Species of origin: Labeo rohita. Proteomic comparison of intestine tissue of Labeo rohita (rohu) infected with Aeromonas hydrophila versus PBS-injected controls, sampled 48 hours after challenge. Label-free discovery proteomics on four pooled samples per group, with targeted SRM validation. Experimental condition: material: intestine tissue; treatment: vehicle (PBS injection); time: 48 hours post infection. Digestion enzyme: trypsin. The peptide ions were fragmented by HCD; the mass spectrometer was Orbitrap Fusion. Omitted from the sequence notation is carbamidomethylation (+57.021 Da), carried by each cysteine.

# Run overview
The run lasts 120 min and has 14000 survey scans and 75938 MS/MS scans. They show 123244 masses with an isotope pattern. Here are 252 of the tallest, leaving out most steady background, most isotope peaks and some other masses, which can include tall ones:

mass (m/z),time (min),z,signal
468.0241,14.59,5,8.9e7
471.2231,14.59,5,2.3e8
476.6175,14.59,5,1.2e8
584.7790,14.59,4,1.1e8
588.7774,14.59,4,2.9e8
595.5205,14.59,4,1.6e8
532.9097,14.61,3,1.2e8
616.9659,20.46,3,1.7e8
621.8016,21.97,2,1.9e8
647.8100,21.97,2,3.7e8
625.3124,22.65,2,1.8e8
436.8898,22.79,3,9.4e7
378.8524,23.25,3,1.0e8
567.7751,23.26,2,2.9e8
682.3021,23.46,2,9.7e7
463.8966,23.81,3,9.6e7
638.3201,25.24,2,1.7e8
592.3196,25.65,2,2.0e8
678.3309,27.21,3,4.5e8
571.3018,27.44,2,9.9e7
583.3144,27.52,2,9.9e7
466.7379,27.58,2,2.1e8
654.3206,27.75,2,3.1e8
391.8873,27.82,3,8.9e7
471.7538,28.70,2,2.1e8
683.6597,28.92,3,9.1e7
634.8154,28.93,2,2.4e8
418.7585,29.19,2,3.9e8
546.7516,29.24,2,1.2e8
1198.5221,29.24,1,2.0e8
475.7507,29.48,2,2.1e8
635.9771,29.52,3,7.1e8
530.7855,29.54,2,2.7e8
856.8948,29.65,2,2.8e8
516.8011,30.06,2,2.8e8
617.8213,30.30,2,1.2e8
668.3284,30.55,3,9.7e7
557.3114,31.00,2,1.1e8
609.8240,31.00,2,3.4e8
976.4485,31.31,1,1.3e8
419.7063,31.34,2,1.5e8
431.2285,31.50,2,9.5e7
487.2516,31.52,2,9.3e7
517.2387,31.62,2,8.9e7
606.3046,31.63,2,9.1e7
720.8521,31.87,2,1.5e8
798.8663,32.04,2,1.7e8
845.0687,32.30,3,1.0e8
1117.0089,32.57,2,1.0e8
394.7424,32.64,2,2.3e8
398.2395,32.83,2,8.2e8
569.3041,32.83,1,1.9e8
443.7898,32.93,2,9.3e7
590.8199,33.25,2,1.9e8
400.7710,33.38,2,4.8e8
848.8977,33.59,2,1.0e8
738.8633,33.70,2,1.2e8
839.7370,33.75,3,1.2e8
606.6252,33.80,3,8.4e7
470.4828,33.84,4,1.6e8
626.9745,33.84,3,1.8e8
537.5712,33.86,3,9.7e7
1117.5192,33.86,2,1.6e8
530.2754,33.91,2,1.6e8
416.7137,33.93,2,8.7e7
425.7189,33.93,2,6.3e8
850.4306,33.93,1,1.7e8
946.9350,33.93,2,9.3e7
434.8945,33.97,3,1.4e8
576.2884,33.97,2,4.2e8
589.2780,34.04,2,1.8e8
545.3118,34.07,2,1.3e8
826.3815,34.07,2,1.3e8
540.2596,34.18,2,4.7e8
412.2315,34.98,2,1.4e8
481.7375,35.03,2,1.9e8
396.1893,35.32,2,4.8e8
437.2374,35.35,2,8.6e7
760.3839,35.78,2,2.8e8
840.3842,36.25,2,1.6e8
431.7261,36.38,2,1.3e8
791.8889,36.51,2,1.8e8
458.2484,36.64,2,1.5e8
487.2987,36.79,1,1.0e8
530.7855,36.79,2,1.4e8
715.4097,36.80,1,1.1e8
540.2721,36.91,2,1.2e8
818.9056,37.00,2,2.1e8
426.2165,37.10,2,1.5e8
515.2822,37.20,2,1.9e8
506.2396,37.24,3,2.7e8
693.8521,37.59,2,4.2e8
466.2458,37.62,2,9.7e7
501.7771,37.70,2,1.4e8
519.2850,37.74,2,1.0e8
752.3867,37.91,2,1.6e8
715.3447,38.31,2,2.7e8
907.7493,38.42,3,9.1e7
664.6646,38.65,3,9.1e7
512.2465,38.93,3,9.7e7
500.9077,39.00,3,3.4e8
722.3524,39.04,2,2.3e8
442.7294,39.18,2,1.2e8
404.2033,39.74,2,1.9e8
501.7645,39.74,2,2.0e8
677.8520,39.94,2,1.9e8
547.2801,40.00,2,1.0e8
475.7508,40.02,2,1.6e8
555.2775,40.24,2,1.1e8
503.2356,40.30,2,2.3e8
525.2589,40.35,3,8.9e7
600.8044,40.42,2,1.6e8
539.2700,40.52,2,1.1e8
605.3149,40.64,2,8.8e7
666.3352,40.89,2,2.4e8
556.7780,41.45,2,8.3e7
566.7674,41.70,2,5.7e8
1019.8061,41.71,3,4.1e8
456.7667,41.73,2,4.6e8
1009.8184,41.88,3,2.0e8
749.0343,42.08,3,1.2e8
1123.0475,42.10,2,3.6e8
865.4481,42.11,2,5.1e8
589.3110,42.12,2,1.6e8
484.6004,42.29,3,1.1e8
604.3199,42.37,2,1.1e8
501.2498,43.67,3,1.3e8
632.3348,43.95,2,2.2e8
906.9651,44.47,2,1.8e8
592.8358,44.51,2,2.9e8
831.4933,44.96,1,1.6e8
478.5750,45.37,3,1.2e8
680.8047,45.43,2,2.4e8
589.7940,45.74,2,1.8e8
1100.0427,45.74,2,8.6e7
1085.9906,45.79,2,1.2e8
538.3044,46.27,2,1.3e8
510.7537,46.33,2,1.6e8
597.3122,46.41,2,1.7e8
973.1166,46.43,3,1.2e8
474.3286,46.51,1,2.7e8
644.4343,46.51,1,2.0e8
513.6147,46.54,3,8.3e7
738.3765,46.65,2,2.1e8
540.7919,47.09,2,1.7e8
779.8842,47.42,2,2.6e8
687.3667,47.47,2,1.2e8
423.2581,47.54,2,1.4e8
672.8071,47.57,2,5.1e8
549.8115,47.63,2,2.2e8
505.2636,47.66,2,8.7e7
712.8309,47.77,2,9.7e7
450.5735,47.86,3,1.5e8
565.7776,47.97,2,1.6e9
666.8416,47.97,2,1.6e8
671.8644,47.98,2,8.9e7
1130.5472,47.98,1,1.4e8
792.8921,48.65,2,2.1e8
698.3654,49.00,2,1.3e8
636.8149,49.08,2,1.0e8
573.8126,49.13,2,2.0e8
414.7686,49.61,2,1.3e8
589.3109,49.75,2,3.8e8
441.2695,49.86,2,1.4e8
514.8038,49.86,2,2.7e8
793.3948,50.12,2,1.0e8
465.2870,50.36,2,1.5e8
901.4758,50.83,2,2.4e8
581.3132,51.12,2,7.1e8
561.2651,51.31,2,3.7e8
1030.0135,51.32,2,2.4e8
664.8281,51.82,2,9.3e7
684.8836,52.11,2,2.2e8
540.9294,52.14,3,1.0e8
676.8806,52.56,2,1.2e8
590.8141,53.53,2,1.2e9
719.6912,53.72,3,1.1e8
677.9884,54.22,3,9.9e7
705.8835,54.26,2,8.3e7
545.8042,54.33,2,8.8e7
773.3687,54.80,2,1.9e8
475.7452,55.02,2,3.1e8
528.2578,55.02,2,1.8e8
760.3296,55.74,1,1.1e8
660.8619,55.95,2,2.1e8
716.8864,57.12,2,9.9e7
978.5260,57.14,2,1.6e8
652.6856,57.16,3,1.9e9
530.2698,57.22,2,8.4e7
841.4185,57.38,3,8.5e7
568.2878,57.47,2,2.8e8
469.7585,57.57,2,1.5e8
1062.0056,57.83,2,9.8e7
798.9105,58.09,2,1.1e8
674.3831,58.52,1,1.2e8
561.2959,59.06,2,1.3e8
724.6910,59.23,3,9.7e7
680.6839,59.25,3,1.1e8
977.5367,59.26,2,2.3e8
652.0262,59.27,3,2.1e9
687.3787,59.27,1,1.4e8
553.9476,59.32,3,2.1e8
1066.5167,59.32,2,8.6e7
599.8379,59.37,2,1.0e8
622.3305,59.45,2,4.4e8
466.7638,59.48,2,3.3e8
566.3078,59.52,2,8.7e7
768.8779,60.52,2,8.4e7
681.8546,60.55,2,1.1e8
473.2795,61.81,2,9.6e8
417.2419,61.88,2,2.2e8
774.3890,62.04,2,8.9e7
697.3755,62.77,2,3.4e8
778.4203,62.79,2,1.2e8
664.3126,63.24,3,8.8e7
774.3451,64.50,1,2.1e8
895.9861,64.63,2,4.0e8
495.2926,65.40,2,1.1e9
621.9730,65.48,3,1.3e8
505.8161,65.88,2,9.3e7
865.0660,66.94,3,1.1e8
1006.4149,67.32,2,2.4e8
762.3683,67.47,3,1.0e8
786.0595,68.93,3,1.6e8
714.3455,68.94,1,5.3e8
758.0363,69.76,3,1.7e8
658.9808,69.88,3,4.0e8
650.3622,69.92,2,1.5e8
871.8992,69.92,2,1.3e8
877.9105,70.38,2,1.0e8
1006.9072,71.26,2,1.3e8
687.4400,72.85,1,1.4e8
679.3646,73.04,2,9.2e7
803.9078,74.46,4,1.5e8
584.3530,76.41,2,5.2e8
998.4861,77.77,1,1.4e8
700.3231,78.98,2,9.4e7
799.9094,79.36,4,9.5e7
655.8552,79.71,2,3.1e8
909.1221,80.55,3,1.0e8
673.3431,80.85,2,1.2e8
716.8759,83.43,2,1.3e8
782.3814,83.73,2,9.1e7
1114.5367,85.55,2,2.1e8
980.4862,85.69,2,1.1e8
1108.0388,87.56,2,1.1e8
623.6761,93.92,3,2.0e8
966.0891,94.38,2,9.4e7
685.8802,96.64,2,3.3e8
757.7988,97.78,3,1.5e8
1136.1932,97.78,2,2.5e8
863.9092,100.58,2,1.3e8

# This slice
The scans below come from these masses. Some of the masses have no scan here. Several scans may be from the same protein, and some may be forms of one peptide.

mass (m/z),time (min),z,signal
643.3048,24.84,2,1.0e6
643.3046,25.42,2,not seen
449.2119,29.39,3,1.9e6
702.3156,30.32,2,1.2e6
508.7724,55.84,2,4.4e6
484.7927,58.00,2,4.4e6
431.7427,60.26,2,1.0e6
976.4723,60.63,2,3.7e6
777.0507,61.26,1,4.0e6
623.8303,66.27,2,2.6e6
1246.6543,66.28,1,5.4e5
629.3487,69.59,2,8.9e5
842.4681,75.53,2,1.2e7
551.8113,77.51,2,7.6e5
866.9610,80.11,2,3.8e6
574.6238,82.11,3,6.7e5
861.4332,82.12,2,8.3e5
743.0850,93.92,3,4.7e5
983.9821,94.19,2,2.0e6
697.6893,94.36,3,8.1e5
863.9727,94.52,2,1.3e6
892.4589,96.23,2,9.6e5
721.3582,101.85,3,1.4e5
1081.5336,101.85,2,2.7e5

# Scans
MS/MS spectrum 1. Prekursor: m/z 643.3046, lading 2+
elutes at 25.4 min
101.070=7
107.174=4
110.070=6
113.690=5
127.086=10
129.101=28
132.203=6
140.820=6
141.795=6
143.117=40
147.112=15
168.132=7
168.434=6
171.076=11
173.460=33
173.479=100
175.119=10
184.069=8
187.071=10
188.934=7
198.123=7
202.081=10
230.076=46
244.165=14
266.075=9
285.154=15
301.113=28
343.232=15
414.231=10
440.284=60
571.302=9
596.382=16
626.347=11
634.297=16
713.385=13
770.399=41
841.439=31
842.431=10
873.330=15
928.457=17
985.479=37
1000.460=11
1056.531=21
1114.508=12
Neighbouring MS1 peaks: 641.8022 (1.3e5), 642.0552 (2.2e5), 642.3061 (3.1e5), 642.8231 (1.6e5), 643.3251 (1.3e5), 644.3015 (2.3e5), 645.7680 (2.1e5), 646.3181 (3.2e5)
Candidate: NDAGSAGSGEPPVK - confident
Assigned peaks: {"440.284": "y4", "230.076": "b2", "770.399": "y8", "985.479": "y11", "841.439": "y9", "129.101": "y1-18", "301.113": "b3", "1056.531": "y12", "634.297": "precursor-18^2", "343.232": "y3", "147.112": "y1", "713.385": "y7", "626.347": "y6", "187.071": "int(DA)", "202.081": "a2"}

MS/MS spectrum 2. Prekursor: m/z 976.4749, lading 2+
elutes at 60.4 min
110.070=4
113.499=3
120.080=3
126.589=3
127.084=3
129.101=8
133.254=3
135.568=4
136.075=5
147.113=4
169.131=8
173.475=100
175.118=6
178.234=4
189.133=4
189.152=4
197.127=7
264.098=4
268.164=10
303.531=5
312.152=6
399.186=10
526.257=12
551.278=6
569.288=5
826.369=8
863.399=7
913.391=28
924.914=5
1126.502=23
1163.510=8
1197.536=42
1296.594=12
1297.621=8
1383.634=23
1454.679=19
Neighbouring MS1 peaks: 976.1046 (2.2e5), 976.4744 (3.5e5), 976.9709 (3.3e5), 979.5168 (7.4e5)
Candidate: VSDPVASVANVSNADYSTR - confident
Assigned peaks: {"1197.536": "y11", "913.391": "y8", "1383.634": "y13", "1126.502": "y10", "1454.679": "y14", "1296.594": "y12", "526.257": "y4", "399.186": "b4", "268.164": "int(PVA)", "169.131": "int(PV-28)", "826.369": "y7", "197.127": "int(PV)", "312.152": "int(DPV)", "551.278": "b6-18", "175.118": "y1", "136.075": "imm(Y)", "569.288": "b6"}

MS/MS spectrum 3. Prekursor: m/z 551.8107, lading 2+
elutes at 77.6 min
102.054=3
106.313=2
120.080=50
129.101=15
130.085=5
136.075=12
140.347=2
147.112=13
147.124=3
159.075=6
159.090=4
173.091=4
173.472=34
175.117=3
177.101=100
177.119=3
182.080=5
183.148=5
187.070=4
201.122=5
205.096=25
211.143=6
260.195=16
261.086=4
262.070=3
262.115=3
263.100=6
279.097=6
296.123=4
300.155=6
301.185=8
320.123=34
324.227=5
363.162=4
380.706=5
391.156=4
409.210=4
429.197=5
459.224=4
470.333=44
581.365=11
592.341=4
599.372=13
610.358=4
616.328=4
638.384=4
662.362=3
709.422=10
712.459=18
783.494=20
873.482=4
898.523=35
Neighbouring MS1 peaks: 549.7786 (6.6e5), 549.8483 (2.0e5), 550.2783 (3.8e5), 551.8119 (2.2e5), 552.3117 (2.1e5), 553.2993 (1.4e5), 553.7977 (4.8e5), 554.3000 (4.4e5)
Candidate: GFDALEPILK - confident
Assigned peaks: {"177.101": "a2", "120.080": "imm(F)", "470.333": "y4", "898.523": "y8", "320.123": "b3", "205.096": "b2", "783.494": "y7", "712.459": "y6", "260.195": "y2", "129.101": "y1-18", "599.372": "y5", "147.112": "y1", "581.365": "y5-18", "159.075": "int(DA-28)", "211.143": "int(PI)", "263.100": "int(FD)", "300.155": "int(DAL)", "130.085": "y1-17", "429.197": "int(DALE)", "324.227": "int(PIL)", "183.148": "int(PI-28)", "187.070": "int(DA)", "391.156": "b4", "363.162": "a4", "102.054": "imm(E)"}

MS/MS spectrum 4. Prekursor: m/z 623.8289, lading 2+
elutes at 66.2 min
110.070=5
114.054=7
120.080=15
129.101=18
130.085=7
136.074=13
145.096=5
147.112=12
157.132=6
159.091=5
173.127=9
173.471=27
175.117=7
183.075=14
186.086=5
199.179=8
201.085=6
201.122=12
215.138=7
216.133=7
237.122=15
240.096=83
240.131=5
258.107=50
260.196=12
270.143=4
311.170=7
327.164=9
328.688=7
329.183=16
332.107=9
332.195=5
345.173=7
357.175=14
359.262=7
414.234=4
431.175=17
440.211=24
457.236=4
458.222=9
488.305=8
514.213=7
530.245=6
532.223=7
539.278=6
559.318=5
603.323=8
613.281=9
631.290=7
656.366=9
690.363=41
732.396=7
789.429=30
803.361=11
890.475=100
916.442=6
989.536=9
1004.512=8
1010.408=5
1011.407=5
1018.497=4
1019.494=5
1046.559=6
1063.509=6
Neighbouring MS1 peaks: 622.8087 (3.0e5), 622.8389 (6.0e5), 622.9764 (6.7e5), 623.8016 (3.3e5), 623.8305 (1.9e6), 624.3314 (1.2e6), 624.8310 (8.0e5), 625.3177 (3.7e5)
Candidate: (+42.01)-ASGVTVSDEVIK - confident
Assigned peaks: {"890.475": "y8", "240.096": "b3-18", "258.107": "b3", "690.363": "y6", "789.429": "y7", "440.211": "b5-18", "129.101": "y1-18", "431.175": "int(VSDE)", "183.075": "b2-18", "357.175": "b4", "260.196": "y2", "201.122": "int(VT)", "147.112": "y1", "173.127": "int(VT-28)", "989.536": "y9", "458.222": "b5", "332.107": "int(SDE)", "488.305": "y4", "603.323": "y5", "359.262": "y3", "130.085": "y1-17", "114.054": "b1", "345.173": "int(SGVT)", "1046.559": "y10", "201.085": "b2", "539.278": "b6-18"}

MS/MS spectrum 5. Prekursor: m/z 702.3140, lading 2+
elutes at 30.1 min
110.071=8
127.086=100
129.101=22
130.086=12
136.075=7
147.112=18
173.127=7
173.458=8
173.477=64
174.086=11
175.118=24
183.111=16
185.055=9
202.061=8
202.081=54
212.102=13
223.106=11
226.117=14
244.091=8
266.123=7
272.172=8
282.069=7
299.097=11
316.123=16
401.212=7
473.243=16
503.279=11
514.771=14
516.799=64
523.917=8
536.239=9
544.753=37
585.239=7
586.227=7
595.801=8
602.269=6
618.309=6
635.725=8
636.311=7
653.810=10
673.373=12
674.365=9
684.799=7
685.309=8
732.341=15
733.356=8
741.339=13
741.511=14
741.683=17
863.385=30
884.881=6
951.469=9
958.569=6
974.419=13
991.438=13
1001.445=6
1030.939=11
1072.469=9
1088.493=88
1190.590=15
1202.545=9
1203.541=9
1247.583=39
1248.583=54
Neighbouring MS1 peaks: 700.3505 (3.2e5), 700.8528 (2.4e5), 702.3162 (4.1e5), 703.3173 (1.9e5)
Candidate: NSNPQMNDNLEK - confident
Assigned peaks: {"1088.493": "y9", "202.081": "b2", "544.753": "y9^2", "863.385": "y7", "129.101": "y1-18", "147.112": "y1", "316.123": "b3", "732.341": "y6", "991.438": "y8", "974.419": "y8-17", "130.086": "y1-17", "299.097": "b3-17", "174.086": "a2", "503.279": "y4", "536.239": "y9-17^2", "1203.541": "y10 13C", "185.055": "b2-17", "1202.545": "y10", "586.227": "int(PQMND)", "618.309": "y5"}

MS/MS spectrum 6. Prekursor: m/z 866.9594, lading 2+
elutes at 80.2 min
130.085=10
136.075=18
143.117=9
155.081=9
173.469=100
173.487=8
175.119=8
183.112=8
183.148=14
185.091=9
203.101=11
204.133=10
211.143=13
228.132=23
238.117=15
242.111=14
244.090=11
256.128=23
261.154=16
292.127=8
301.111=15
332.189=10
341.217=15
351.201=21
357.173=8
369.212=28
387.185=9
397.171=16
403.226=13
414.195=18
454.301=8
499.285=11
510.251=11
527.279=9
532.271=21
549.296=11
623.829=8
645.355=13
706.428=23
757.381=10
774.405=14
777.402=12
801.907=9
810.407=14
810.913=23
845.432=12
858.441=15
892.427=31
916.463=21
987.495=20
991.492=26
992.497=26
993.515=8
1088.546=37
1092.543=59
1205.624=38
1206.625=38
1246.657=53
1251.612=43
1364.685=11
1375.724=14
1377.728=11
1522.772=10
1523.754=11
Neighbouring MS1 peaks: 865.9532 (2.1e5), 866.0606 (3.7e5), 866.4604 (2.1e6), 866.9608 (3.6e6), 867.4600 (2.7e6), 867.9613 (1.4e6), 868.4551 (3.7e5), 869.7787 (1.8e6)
Candidate: LPGTIYTAAAEIEAAGGK - confident
Assigned peaks: {"1251.612": "y13", "1088.546": "b11", "369.212": "b4", "810.913": "y17^2 13C", "256.128": "int(PGT)", "351.201": "b4-18", "916.463": "y10", "532.271": "y6", "987.495": "y11", "136.075": "imm(Y)", "261.154": "y3", "858.441": "precursor-17^2", "341.217": "a4", "238.117": "int(PGT-18)", "183.148": "a2", "810.407": "y17^2", "774.405": "y8", "403.226": "y5", "211.143": "b2", "645.355": "b6", "845.432": "y9", "1364.685": "y14", "332.189": "y4", "204.133": "y2", "757.381": "y8-17", "130.085": "y1-17", "1522.772": "y16", "801.907": "y17-17^2"}
Probably co-isolated: LNEGLLTVDEVSSSLR (2+, m/z 866.46): y1 175.119, b2 228.132, b3 357.173, b4 414.195, b5 527.279, y5 549.296, y7 777.402, y8 892.427, y9 991.492, y10 1092.543, y11 1205.624, y13 1375.724

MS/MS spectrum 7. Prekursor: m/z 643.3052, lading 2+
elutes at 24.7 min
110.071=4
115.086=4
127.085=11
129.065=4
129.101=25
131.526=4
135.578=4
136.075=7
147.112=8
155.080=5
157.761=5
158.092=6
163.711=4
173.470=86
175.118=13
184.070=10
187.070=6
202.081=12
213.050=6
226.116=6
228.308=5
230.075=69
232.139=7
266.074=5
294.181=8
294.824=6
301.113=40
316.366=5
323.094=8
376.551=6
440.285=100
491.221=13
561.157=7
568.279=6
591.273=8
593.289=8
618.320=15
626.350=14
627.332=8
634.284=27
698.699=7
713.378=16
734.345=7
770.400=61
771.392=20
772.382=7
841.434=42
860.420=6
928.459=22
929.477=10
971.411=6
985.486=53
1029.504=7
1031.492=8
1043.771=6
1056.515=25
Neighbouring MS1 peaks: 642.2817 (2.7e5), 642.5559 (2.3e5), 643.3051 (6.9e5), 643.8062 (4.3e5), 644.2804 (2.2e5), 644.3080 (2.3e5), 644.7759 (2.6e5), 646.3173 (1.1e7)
The same precursor as scan 1. Shared peaks include scan 1's y1, y4, y6, y7, y8, y9, y11 and y12.
Candidate: NDAGSAGSGEPPVK - confident
Assigned peaks: {"440.285": "y4", "230.075": "b2", "770.400": "y8", "985.486": "y11", "841.434": "y9", "301.113": "b3", "129.101": "y1-18", "1056.515": "y12", "928.459": "y10", "713.378": "y7", "626.350": "y6", "202.081": "a2", "294.181": "int(PPV)", "147.112": "y1", "213.050": "b2-17", "187.070": "int(DA)", "129.065": "int(AG)"}

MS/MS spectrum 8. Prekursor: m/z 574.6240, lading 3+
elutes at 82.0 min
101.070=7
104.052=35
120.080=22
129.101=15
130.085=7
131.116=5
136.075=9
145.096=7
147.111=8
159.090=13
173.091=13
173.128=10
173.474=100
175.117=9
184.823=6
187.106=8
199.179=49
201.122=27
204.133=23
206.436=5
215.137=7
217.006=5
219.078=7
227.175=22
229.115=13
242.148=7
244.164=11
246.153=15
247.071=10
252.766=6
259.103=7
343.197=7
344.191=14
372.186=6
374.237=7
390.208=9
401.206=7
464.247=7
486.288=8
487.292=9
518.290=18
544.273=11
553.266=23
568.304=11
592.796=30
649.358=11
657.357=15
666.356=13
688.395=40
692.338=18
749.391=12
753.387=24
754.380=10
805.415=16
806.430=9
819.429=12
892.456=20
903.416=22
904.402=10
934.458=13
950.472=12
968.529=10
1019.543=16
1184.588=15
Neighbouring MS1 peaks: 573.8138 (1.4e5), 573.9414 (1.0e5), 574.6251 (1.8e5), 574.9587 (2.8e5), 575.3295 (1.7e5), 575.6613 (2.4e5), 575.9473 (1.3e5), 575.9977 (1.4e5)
Candidate: TAIQTAAMDMLGGSGIGK - confident
Assigned peaks: {"688.395": "y8", "104.052": "imm(M)", "204.133": "y2", "903.416": "b9", "518.290": "y6", "129.101": "y1-18", "657.357": "b7", "173.091": "b2", "934.458": "y10", "819.429": "y9", "568.304": "b6-18", "187.106": "y2-17", "147.111": "y1", "145.096": "a2", "343.197": "int(IQT)", "130.085": "y1-17", "101.070": "imm(Q)", "259.103": "int(GGSG)", "374.237": "y4", "372.186": "int(QTAA)"}

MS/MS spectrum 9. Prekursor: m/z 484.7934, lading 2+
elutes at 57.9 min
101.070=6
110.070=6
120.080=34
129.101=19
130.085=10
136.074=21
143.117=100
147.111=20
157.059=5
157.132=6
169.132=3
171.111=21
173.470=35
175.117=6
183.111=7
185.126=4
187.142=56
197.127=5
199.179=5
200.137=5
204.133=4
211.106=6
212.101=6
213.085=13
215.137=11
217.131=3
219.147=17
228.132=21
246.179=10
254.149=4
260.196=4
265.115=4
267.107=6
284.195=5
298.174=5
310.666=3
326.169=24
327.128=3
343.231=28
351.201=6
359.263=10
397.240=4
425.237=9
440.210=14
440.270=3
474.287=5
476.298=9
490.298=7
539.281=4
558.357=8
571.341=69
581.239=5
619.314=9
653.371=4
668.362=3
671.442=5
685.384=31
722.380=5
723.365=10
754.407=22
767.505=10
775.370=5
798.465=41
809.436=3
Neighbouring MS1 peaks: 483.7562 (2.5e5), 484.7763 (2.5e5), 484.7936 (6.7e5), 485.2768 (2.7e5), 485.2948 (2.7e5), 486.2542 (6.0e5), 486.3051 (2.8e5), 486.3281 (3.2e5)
Candidate: GILNPDIVK - confident
Assigned peaks: {"143.117": "a2", "571.341": "y5", "798.465": "y7", "685.384": "y6", "326.169": "int(PDI)", "171.111": "b2", "147.111": "y1", "129.101": "y1-18", "440.210": "int(LNPD)", "359.263": "y3", "246.179": "y2", "130.085": "y1-17", "425.237": "int(PDIV)", "284.195": "b3", "474.287": "y4", "327.128": "int(NPD)", "668.362": "y6-17"}

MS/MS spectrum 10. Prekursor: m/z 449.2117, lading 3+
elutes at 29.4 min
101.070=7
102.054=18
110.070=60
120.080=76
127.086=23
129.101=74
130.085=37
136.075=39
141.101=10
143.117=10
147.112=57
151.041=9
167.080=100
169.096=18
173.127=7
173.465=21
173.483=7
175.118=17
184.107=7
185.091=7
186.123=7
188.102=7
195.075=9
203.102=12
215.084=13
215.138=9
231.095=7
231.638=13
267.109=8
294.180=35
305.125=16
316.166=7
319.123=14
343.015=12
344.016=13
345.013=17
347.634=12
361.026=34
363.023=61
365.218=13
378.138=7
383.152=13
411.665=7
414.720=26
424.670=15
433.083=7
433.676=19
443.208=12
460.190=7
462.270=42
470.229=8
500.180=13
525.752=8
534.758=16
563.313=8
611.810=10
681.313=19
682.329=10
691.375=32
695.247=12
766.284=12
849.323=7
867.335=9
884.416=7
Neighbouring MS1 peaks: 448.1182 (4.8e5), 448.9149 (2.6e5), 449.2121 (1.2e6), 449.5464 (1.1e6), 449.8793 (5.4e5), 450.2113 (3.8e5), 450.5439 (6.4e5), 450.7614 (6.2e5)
Candidate: QMEEHGATPAFK - confident
Assigned peaks: {"120.080": "imm(F)", "129.101": "y1-18", "110.070": "imm(H)", "147.112": "y1", "462.270": "y4", "130.085": "y1-17", "294.180": "y2", "691.375": "y7", "414.720": "y8^2", "433.676": "b8-18^2", "102.054": "imm(E)", "169.096": "int(PA)", "534.758": "y10-18^2", "319.123": "b5-18^2", "500.180": "b4-18", "231.638": "y4^2", "383.152": "b7-18^2", "365.218": "y3", "443.208": "precursor-18^3", "766.284": "b7-17", "347.634": "b6-18^2", "695.247": "b6-17", "141.101": "int(PA-28)", "867.335": "b8-17", "267.109": "int(EH)", "470.229": "y9-18^2", "563.313": "y5", "316.166": "int(PAF)", "101.070": "a1"}

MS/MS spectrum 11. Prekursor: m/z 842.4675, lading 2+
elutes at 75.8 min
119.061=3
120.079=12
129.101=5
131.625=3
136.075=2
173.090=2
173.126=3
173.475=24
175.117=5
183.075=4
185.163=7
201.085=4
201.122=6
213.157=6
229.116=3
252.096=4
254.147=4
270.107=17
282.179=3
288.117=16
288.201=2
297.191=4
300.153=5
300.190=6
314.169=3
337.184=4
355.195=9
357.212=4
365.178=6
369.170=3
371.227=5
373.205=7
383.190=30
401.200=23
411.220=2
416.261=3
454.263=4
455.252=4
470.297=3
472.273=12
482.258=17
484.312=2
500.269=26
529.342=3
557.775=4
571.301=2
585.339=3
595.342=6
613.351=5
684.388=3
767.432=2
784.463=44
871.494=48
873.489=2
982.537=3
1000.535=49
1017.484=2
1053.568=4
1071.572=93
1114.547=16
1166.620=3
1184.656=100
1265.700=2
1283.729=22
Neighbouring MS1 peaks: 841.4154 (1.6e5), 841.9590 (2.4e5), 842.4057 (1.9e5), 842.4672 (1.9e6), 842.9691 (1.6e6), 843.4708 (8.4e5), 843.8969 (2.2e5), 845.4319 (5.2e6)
Candidate: EASLVIAESPSALQLR - confident
Assigned peaks: {"1184.656": "y11", "1071.572": "y10", "1000.535": "y9", "871.494": "y8", "784.463": "y7", "383.190": "b4-18", "500.269": "b5", "401.200": "b4", "1283.729": "y12", "270.107": "b3-18", "482.258": "b5-18", "288.117": "b3", "472.273": "a5", "373.205": "a4", "185.163": "int(LV-28)", "201.122": "int(SL)", "595.342": "b6-18", "213.157": "int(LV)", "300.190": "int(SLV)", "613.351": "b6", "175.117": "y1", "371.227": "int(ASLV)", "201.085": "b2", "183.075": "b2-18", "1053.568": "y10-18", "173.126": "int(SL-28)", "416.261": "y3", "684.388": "b7", "314.169": "int(IAE)", "529.342": "y4", "282.179": "int(SLV-18)", "288.201": "y2", "767.432": "y7-17", "173.090": "a2"}

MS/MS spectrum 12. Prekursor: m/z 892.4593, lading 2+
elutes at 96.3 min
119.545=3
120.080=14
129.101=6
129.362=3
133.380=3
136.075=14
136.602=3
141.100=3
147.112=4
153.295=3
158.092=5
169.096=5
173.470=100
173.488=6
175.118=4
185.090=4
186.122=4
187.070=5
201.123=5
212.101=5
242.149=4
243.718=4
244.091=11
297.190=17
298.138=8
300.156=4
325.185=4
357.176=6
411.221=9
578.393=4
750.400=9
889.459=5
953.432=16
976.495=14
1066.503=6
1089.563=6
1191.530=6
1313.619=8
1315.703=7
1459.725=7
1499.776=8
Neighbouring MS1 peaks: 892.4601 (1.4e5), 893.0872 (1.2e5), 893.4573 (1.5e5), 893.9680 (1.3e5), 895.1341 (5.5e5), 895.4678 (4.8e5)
Candidate: GPGIFFVIPCTDSFVK - fairly confident
Assigned peaks: {"297.190": "a4", "953.432": "y8", "120.080": "imm(F)", "1459.725": "y12", "129.101": "y1-18", "212.101": "b3", "325.185": "b4", "147.112": "y1"}

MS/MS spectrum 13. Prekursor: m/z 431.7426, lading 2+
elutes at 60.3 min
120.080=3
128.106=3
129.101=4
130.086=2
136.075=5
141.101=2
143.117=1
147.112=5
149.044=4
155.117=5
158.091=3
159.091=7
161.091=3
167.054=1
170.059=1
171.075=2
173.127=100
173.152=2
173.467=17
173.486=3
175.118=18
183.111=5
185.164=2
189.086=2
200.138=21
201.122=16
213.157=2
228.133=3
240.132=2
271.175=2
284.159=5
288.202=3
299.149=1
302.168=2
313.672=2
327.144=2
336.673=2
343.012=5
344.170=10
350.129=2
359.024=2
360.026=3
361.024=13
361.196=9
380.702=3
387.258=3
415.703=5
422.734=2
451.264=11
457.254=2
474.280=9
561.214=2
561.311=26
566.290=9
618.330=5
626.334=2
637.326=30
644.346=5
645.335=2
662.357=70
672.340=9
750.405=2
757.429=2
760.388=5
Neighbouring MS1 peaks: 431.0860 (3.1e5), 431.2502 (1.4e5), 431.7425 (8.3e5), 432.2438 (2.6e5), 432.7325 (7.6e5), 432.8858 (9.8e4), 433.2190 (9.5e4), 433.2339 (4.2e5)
Candidate: SLTSLWR - confident
Assigned peaks: {"173.127": "a2", "662.357": "y5", "561.311": "y4", "175.118": "y1", "201.122": "b2", "344.170": "y2-17", "474.280": "y3", "361.196": "y2", "159.091": "imm(W)", "644.346": "y5-18", "183.111": "b2-18", "284.159": "b3-18", "158.091": "y1-17", "161.091": "int(TS-28)", "422.734": "precursor-18^2", "757.429": "y6-18", "645.335": "y5-17", "189.086": "int(TS)", "302.168": "b3", "457.254": "y3-17", "171.075": "int(TS-18)"}

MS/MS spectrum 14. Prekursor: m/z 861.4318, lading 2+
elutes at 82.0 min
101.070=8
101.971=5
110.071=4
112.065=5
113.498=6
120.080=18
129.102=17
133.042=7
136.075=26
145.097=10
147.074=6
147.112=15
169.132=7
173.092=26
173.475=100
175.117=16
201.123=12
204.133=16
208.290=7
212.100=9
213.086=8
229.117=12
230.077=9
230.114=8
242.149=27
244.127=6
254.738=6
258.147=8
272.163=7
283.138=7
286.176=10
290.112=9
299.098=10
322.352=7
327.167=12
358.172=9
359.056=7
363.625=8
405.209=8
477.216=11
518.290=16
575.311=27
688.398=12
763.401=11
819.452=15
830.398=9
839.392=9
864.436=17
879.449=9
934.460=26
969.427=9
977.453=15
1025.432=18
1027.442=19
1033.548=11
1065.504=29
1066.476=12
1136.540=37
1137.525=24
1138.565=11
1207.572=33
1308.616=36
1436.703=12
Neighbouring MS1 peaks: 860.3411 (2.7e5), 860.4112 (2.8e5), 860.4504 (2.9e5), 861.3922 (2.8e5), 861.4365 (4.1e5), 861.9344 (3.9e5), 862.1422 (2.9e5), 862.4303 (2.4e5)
The same neutral mass as scan 8, in a different charge state and at about the same time. The peaks in common include that scan's b2, y1, y2, y6, y8 and y10.
Candidate: TAIQTAAMDMLGGSGIGK - confident
Assigned peaks: {"1136.540": "y12", "1308.616": "y14", "1207.572": "y13", "1065.504": "y11", "575.311": "y7", "934.460": "y10", "173.092": "b2", "129.102": "y1-18", "518.290": "y6", "204.133": "y2", "147.112": "y1", "819.452": "y9", "1436.703": "y15", "688.398": "y8", "286.176": "b3", "145.097": "a2", "101.070": "imm(Q)", "244.127": "int(TAA)"}

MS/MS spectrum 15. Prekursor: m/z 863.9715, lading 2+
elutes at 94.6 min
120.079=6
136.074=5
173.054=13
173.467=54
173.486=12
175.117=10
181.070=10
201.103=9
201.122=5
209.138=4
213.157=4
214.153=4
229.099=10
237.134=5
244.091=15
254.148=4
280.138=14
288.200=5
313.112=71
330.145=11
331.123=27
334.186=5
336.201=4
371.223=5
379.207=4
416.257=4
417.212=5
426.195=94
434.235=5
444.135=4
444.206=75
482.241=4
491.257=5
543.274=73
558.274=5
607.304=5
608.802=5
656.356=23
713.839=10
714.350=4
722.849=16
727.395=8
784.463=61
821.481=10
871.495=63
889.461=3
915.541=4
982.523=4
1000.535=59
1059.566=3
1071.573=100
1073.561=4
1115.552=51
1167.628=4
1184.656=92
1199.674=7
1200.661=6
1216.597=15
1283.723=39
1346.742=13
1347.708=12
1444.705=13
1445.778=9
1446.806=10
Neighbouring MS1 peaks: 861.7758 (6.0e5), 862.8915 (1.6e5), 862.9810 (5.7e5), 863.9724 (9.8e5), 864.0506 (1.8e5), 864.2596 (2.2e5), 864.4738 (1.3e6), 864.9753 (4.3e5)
Compared with scan 11, this peptide measures about 43.01 Da heavier. Recurring here: that scan's y2, y3, y7, y8, y9, y10, y11 and y12. Shifted by that mass: scan 11's b2 to 244.091, b3 to 331.123, b4 to 444.206, b5 to 543.274, b6 to 656.356.
Candidate: (+43.01)-EASLVIAESPSALQLR - fairly confident
Assigned peaks: {"1071.573": "y10", "426.195": "b4-18", "1184.656": "y11", "444.206": "b4", "543.274": "b5", "313.112": "b3-18", "871.495": "y8", "784.463": "y7", "1000.535": "y9", "1283.723": "y12", "331.123": "b3", "656.356": "b6", "244.091": "b2", "173.054": "b1", "175.117": "y1", "727.395": "b7", "288.200": "y2", "371.223": "int(ASLV)", "201.122": "int(SL)", "1167.628": "y11-17", "982.523": "y9-18", "213.157": "int(LV)", "416.257": "y3"}

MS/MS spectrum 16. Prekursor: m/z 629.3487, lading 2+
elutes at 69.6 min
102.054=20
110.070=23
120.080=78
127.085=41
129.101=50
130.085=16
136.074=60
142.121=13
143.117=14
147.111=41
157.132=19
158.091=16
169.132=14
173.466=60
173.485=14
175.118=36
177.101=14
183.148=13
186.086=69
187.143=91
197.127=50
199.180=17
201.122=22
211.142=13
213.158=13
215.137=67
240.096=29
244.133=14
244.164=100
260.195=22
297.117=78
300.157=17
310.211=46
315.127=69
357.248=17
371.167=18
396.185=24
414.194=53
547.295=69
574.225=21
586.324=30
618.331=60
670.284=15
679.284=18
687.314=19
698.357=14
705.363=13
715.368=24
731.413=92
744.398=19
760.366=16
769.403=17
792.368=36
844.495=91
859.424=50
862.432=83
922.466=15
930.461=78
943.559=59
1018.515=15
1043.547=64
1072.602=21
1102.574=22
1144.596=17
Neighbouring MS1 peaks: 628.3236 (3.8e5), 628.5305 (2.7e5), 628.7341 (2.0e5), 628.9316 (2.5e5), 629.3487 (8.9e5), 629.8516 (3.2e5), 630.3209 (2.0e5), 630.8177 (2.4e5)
Candidate: LTLADCNLLPK - confident
Assigned peaks: {"244.164": "y2", "187.143": "a2", "930.461": "y8", "215.137": "b2", "1043.547": "y9", "129.101": "y1-18", "859.424": "y7", "197.127": "b2-18", "310.211": "b3-18", "147.111": "y1", "744.398": "y6", "357.248": "y3", "1144.596": "y10", "130.085": "y1-17"}

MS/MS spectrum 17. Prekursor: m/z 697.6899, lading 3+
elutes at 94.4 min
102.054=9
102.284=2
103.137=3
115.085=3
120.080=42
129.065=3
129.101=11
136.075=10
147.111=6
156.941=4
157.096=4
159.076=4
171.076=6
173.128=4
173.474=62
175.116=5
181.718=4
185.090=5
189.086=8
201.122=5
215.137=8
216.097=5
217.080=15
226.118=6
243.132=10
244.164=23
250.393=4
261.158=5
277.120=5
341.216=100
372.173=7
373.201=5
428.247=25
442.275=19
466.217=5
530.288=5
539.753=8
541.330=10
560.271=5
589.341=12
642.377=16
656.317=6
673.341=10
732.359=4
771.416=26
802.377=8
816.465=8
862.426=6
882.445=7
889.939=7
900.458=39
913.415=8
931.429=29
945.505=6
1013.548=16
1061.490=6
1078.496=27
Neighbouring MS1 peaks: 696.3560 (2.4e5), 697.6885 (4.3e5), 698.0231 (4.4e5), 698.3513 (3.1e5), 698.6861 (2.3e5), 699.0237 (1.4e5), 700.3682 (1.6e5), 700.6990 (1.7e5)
Candidate: TDTNKIEEFLEETLSPPK - confident
Assigned peaks: {"341.216": "y3", "120.080": "imm(F)", "900.458": "y8", "931.429": "b8", "1078.496": "b9", "771.416": "y7", "428.247": "y4", "244.164": "y2", "642.377": "y6", "1013.548": "y9", "217.080": "b2", "129.101": "y1-18", "673.341": "b6", "541.330": "y5", "243.132": "int(IE)", "102.054": "imm(E)", "539.753": "b9^2", "913.415": "b8-18", "189.086": "a2", "215.137": "int(TL)", "372.173": "int(IEE)", "882.445": "y8-18", "147.111": "y1", "656.317": "b6-17", "185.090": "int(SP)", "201.122": "int(LS)", "466.217": "b8^2", "216.097": "int(TN)", "261.158": "int(FL)", "173.128": "int(LS-28)", "157.096": "int(SP-28)"}

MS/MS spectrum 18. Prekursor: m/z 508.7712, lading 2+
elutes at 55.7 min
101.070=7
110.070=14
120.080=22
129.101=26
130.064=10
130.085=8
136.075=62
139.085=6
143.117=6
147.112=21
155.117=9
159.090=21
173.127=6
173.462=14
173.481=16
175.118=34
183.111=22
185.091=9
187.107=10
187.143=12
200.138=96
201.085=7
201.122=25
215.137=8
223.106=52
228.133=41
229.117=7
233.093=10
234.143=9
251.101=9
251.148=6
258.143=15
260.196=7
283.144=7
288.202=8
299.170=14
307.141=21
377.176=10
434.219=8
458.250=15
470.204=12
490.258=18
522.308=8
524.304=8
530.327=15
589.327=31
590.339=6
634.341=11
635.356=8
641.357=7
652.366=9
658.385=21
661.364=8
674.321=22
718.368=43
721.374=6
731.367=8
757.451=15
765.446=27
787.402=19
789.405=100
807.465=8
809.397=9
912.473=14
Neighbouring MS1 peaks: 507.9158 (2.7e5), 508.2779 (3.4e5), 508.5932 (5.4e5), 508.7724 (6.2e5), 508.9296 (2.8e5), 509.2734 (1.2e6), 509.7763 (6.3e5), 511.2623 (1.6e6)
Candidate: NLAEVLSDR - confident
Assigned peaks: {"789.405": "y7", "200.138": "a2", "718.368": "y6", "228.133": "b2", "175.118": "y1", "589.327": "y5", "490.258": "y4", "299.170": "b3", "377.176": "y3"}

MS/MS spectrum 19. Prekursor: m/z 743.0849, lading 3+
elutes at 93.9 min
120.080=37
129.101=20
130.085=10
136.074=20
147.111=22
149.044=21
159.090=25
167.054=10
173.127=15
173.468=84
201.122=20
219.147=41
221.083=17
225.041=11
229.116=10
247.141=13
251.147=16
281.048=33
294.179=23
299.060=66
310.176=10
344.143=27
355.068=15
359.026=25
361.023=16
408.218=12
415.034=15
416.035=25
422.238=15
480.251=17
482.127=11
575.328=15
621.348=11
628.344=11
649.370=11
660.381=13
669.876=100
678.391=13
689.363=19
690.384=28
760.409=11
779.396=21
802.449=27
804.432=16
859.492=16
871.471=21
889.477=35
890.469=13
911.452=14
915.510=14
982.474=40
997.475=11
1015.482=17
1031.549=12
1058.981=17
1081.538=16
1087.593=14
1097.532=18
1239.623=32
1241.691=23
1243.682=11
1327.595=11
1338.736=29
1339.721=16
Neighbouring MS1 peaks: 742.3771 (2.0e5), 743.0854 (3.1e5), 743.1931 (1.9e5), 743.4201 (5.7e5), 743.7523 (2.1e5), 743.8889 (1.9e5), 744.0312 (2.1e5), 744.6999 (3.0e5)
Candidate: NPHILNLSPPLNLNPIWFK - confident
Assigned peaks: {"669.876": "y11^2", "120.080": "imm(F)", "889.477": "b8", "1338.736": "y11", "690.384": "y5", "802.449": "b7", "159.090": "imm(W)", "294.179": "y2", "1241.691": "y10", "147.111": "y1", "871.471": "b8-18", "129.101": "y1-18", "689.363": "b6", "480.251": "y3", "804.432": "y6", "422.238": "int(PPLN)", "575.328": "b5", "1031.549": "y8", "760.409": "b14-18^2", "621.348": "y10^2", "130.085": "y1-17"}

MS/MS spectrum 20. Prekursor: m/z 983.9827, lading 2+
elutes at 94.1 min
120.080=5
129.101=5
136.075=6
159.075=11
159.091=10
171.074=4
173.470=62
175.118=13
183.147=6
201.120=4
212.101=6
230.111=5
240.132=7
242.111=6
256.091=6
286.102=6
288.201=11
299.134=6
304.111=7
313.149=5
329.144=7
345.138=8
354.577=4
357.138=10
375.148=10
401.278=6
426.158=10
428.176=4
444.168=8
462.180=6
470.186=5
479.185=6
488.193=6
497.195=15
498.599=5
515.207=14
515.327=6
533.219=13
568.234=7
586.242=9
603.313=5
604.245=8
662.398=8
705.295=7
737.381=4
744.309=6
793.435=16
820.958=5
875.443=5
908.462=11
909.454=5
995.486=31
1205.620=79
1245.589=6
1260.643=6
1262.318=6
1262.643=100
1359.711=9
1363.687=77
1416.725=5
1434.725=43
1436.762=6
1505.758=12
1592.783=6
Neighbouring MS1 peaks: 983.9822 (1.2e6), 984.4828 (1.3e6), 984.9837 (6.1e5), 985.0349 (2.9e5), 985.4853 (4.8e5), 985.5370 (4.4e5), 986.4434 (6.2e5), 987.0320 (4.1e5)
Candidate: ASTDSAATGPISDMFNIIR - confident
Assigned peaks: {"1262.643": "y11", "1205.620": "y10", "1363.687": "y12", "1434.725": "y13", "995.486": "y8", "793.435": "y6", "515.207": "b6-18", "175.118": "y1", "533.219": "b6", "1505.758": "y14", "908.462": "y7", "288.201": "y2", "159.075": "b2", "357.138": "b4-18", "375.148": "b4", "586.242": "b7-18", "662.398": "y5", "604.245": "b7", "444.168": "b5-18", "345.138": "int(DSAA)", "304.111": "int(STD)", "705.295": "b8", "242.111": "b3-18", "212.101": "int(SAA-18)", "286.102": "int(STD-18)", "401.278": "y3", "515.327": "y4", "1592.783": "y15", "462.180": "b5", "744.309": "b9-18", "1416.725": "y13-18", "603.313": "y10^2", "230.111": "int(SAA)", "120.080": "imm(F)", "201.120": "int(IS)"}

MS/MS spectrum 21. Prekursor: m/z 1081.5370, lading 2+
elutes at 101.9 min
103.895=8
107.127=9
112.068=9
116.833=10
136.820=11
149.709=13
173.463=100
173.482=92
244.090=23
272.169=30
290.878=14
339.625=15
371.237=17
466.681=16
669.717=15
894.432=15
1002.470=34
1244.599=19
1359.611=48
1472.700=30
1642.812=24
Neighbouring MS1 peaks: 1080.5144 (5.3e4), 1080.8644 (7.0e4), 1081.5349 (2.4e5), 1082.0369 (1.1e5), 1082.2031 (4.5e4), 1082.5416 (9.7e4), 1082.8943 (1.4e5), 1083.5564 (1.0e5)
Candidate: DAGLYGLLDEITNSAEEVPR - fairly confident
Assigned peaks: {"1002.470": "y9", "272.169": "y2", "1472.700": "y13", "1642.812": "y15", "244.090": "b3", "1244.599": "y11", "371.237": "y3", "894.432": "y16-18^2"}

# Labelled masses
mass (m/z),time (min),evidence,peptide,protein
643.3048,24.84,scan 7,NDAGSAGSGEPPVK,Hydroxysteroid dehydrogenase-like protein 2 (A0ABQ8MDP8)
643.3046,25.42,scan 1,NDAGSAGSGEPPVK,Hydroxysteroid dehydrogenase-like protein 2 (A0ABQ8MDP8)
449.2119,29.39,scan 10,QMEEHGATPAFK,Hydroxysteroid dehydrogenase-like protein 2 (A0ABQ8MDP8)
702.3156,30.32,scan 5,NSNPQMNDNLEK,Chloride intracellular channel protein (A0A498MCJ8)
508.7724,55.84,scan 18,NLAEVLSDR,Erythrocyte band 7 integral membrane-like protein (A0A498LMQ4)
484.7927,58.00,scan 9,GILNPDIVK,Hydroxysteroid dehydrogenase-like protein 2 (A0ABQ8MDP8)
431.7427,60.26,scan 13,SLTSLWR,Chloride intracellular channel protein (A0A498MCJ8)
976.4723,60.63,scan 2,VSDPVASVANVSNADYSTR,Erythrocyte band 7 integral membrane-like protein (A0A498LMQ4)
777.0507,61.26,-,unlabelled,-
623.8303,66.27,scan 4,(+42.01)-ASGVTVSDEVIK,Cofilin-2 (A0A498MQK3)
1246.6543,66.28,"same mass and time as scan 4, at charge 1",(+42.01)-ASGVTVSDEVIK,Cofilin-2 (A0A498MQK3)
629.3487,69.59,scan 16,LTLADCNLLPK,Chloride intracellular channel protein (A0A498MCJ8)
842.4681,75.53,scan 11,EASLVIAESPSALQLR,Erythrocyte band 7 integral membrane-like protein (A0A498LMQ4)
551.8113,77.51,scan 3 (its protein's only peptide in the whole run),GFDALEPILK,maleylacetoacetate isomerase (A0A498LVZ9) (rests on one peptide)
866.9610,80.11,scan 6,LPGTIYTAAAEIEAAGGK,Hydroxysteroid dehydrogenase-like protein 2 (A0ABQ8MDP8)
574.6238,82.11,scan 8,TAIQTAAMDMLGGSGIGK,Hydroxysteroid dehydrogenase-like protein 2 (A0ABQ8MDP8)
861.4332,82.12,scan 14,TAIQTAAMDMLGGSGIGK,Hydroxysteroid dehydrogenase-like protein 2 (A0ABQ8MDP8)
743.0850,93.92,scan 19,NPHILNLSPPLNLNPIWFK,Hydroxysteroid dehydrogenase-like protein 2 (A0ABQ8MDP8)
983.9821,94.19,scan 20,ASTDSAATGPISDMFNIIR,Hydroxysteroid dehydrogenase-like protein 2 (A0ABQ8MDP8)
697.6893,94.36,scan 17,TDTNKIEEFLEETLSPPK,Chloride intracellular channel protein (A0A498MCJ8)
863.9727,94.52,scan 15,(+43.01)-EASLVIAESPSALQLR,Erythrocyte band 7 integral membrane-like protein (A0A498LMQ4)
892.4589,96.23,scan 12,GPGIFFVIPCTDSFVK,Erythrocyte band 7 integral membrane-like protein (A0A498LMQ4)
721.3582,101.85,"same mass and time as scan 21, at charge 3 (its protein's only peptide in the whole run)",DAGLYGLLDEITNSAEEVPR,Aladin (A0ABQ8MDS5) (rests on one peptide)
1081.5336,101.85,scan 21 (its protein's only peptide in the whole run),DAGLYGLLDEITNSAEEVPR,Aladin (A0ABQ8MDS5) (rests on one peptide)

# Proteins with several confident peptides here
- Scans 1, 6, 7, 8, 9, 10, 14, 19 and 20: 7 peptides of Hydroxysteroid dehydrogenase-like protein 2 (H4Q32_022564, A0ABQ8MDP8). These scans cover residues 50-67, 145-163, 199-216, 284-295, 299-326 and 350-363 of its 417 residues.
- Scans 2, 11, 12, 15 and 18: 4 peptides of Erythrocyte band 7 integral membrane-like protein (ROHU_012118, A0A498LMQ4). These scans cover residues 76-91, 124-142, 157-165 and 234-249 of its 280 residues.
- Scans 5, 13, 16 and 17: 4 peptides of Chloride intracellular channel protein (ROHU_027148, A0A498MCJ8). These scans cover residues 116-133, 161-172, 214-224 and 243-249 of its 282 residues.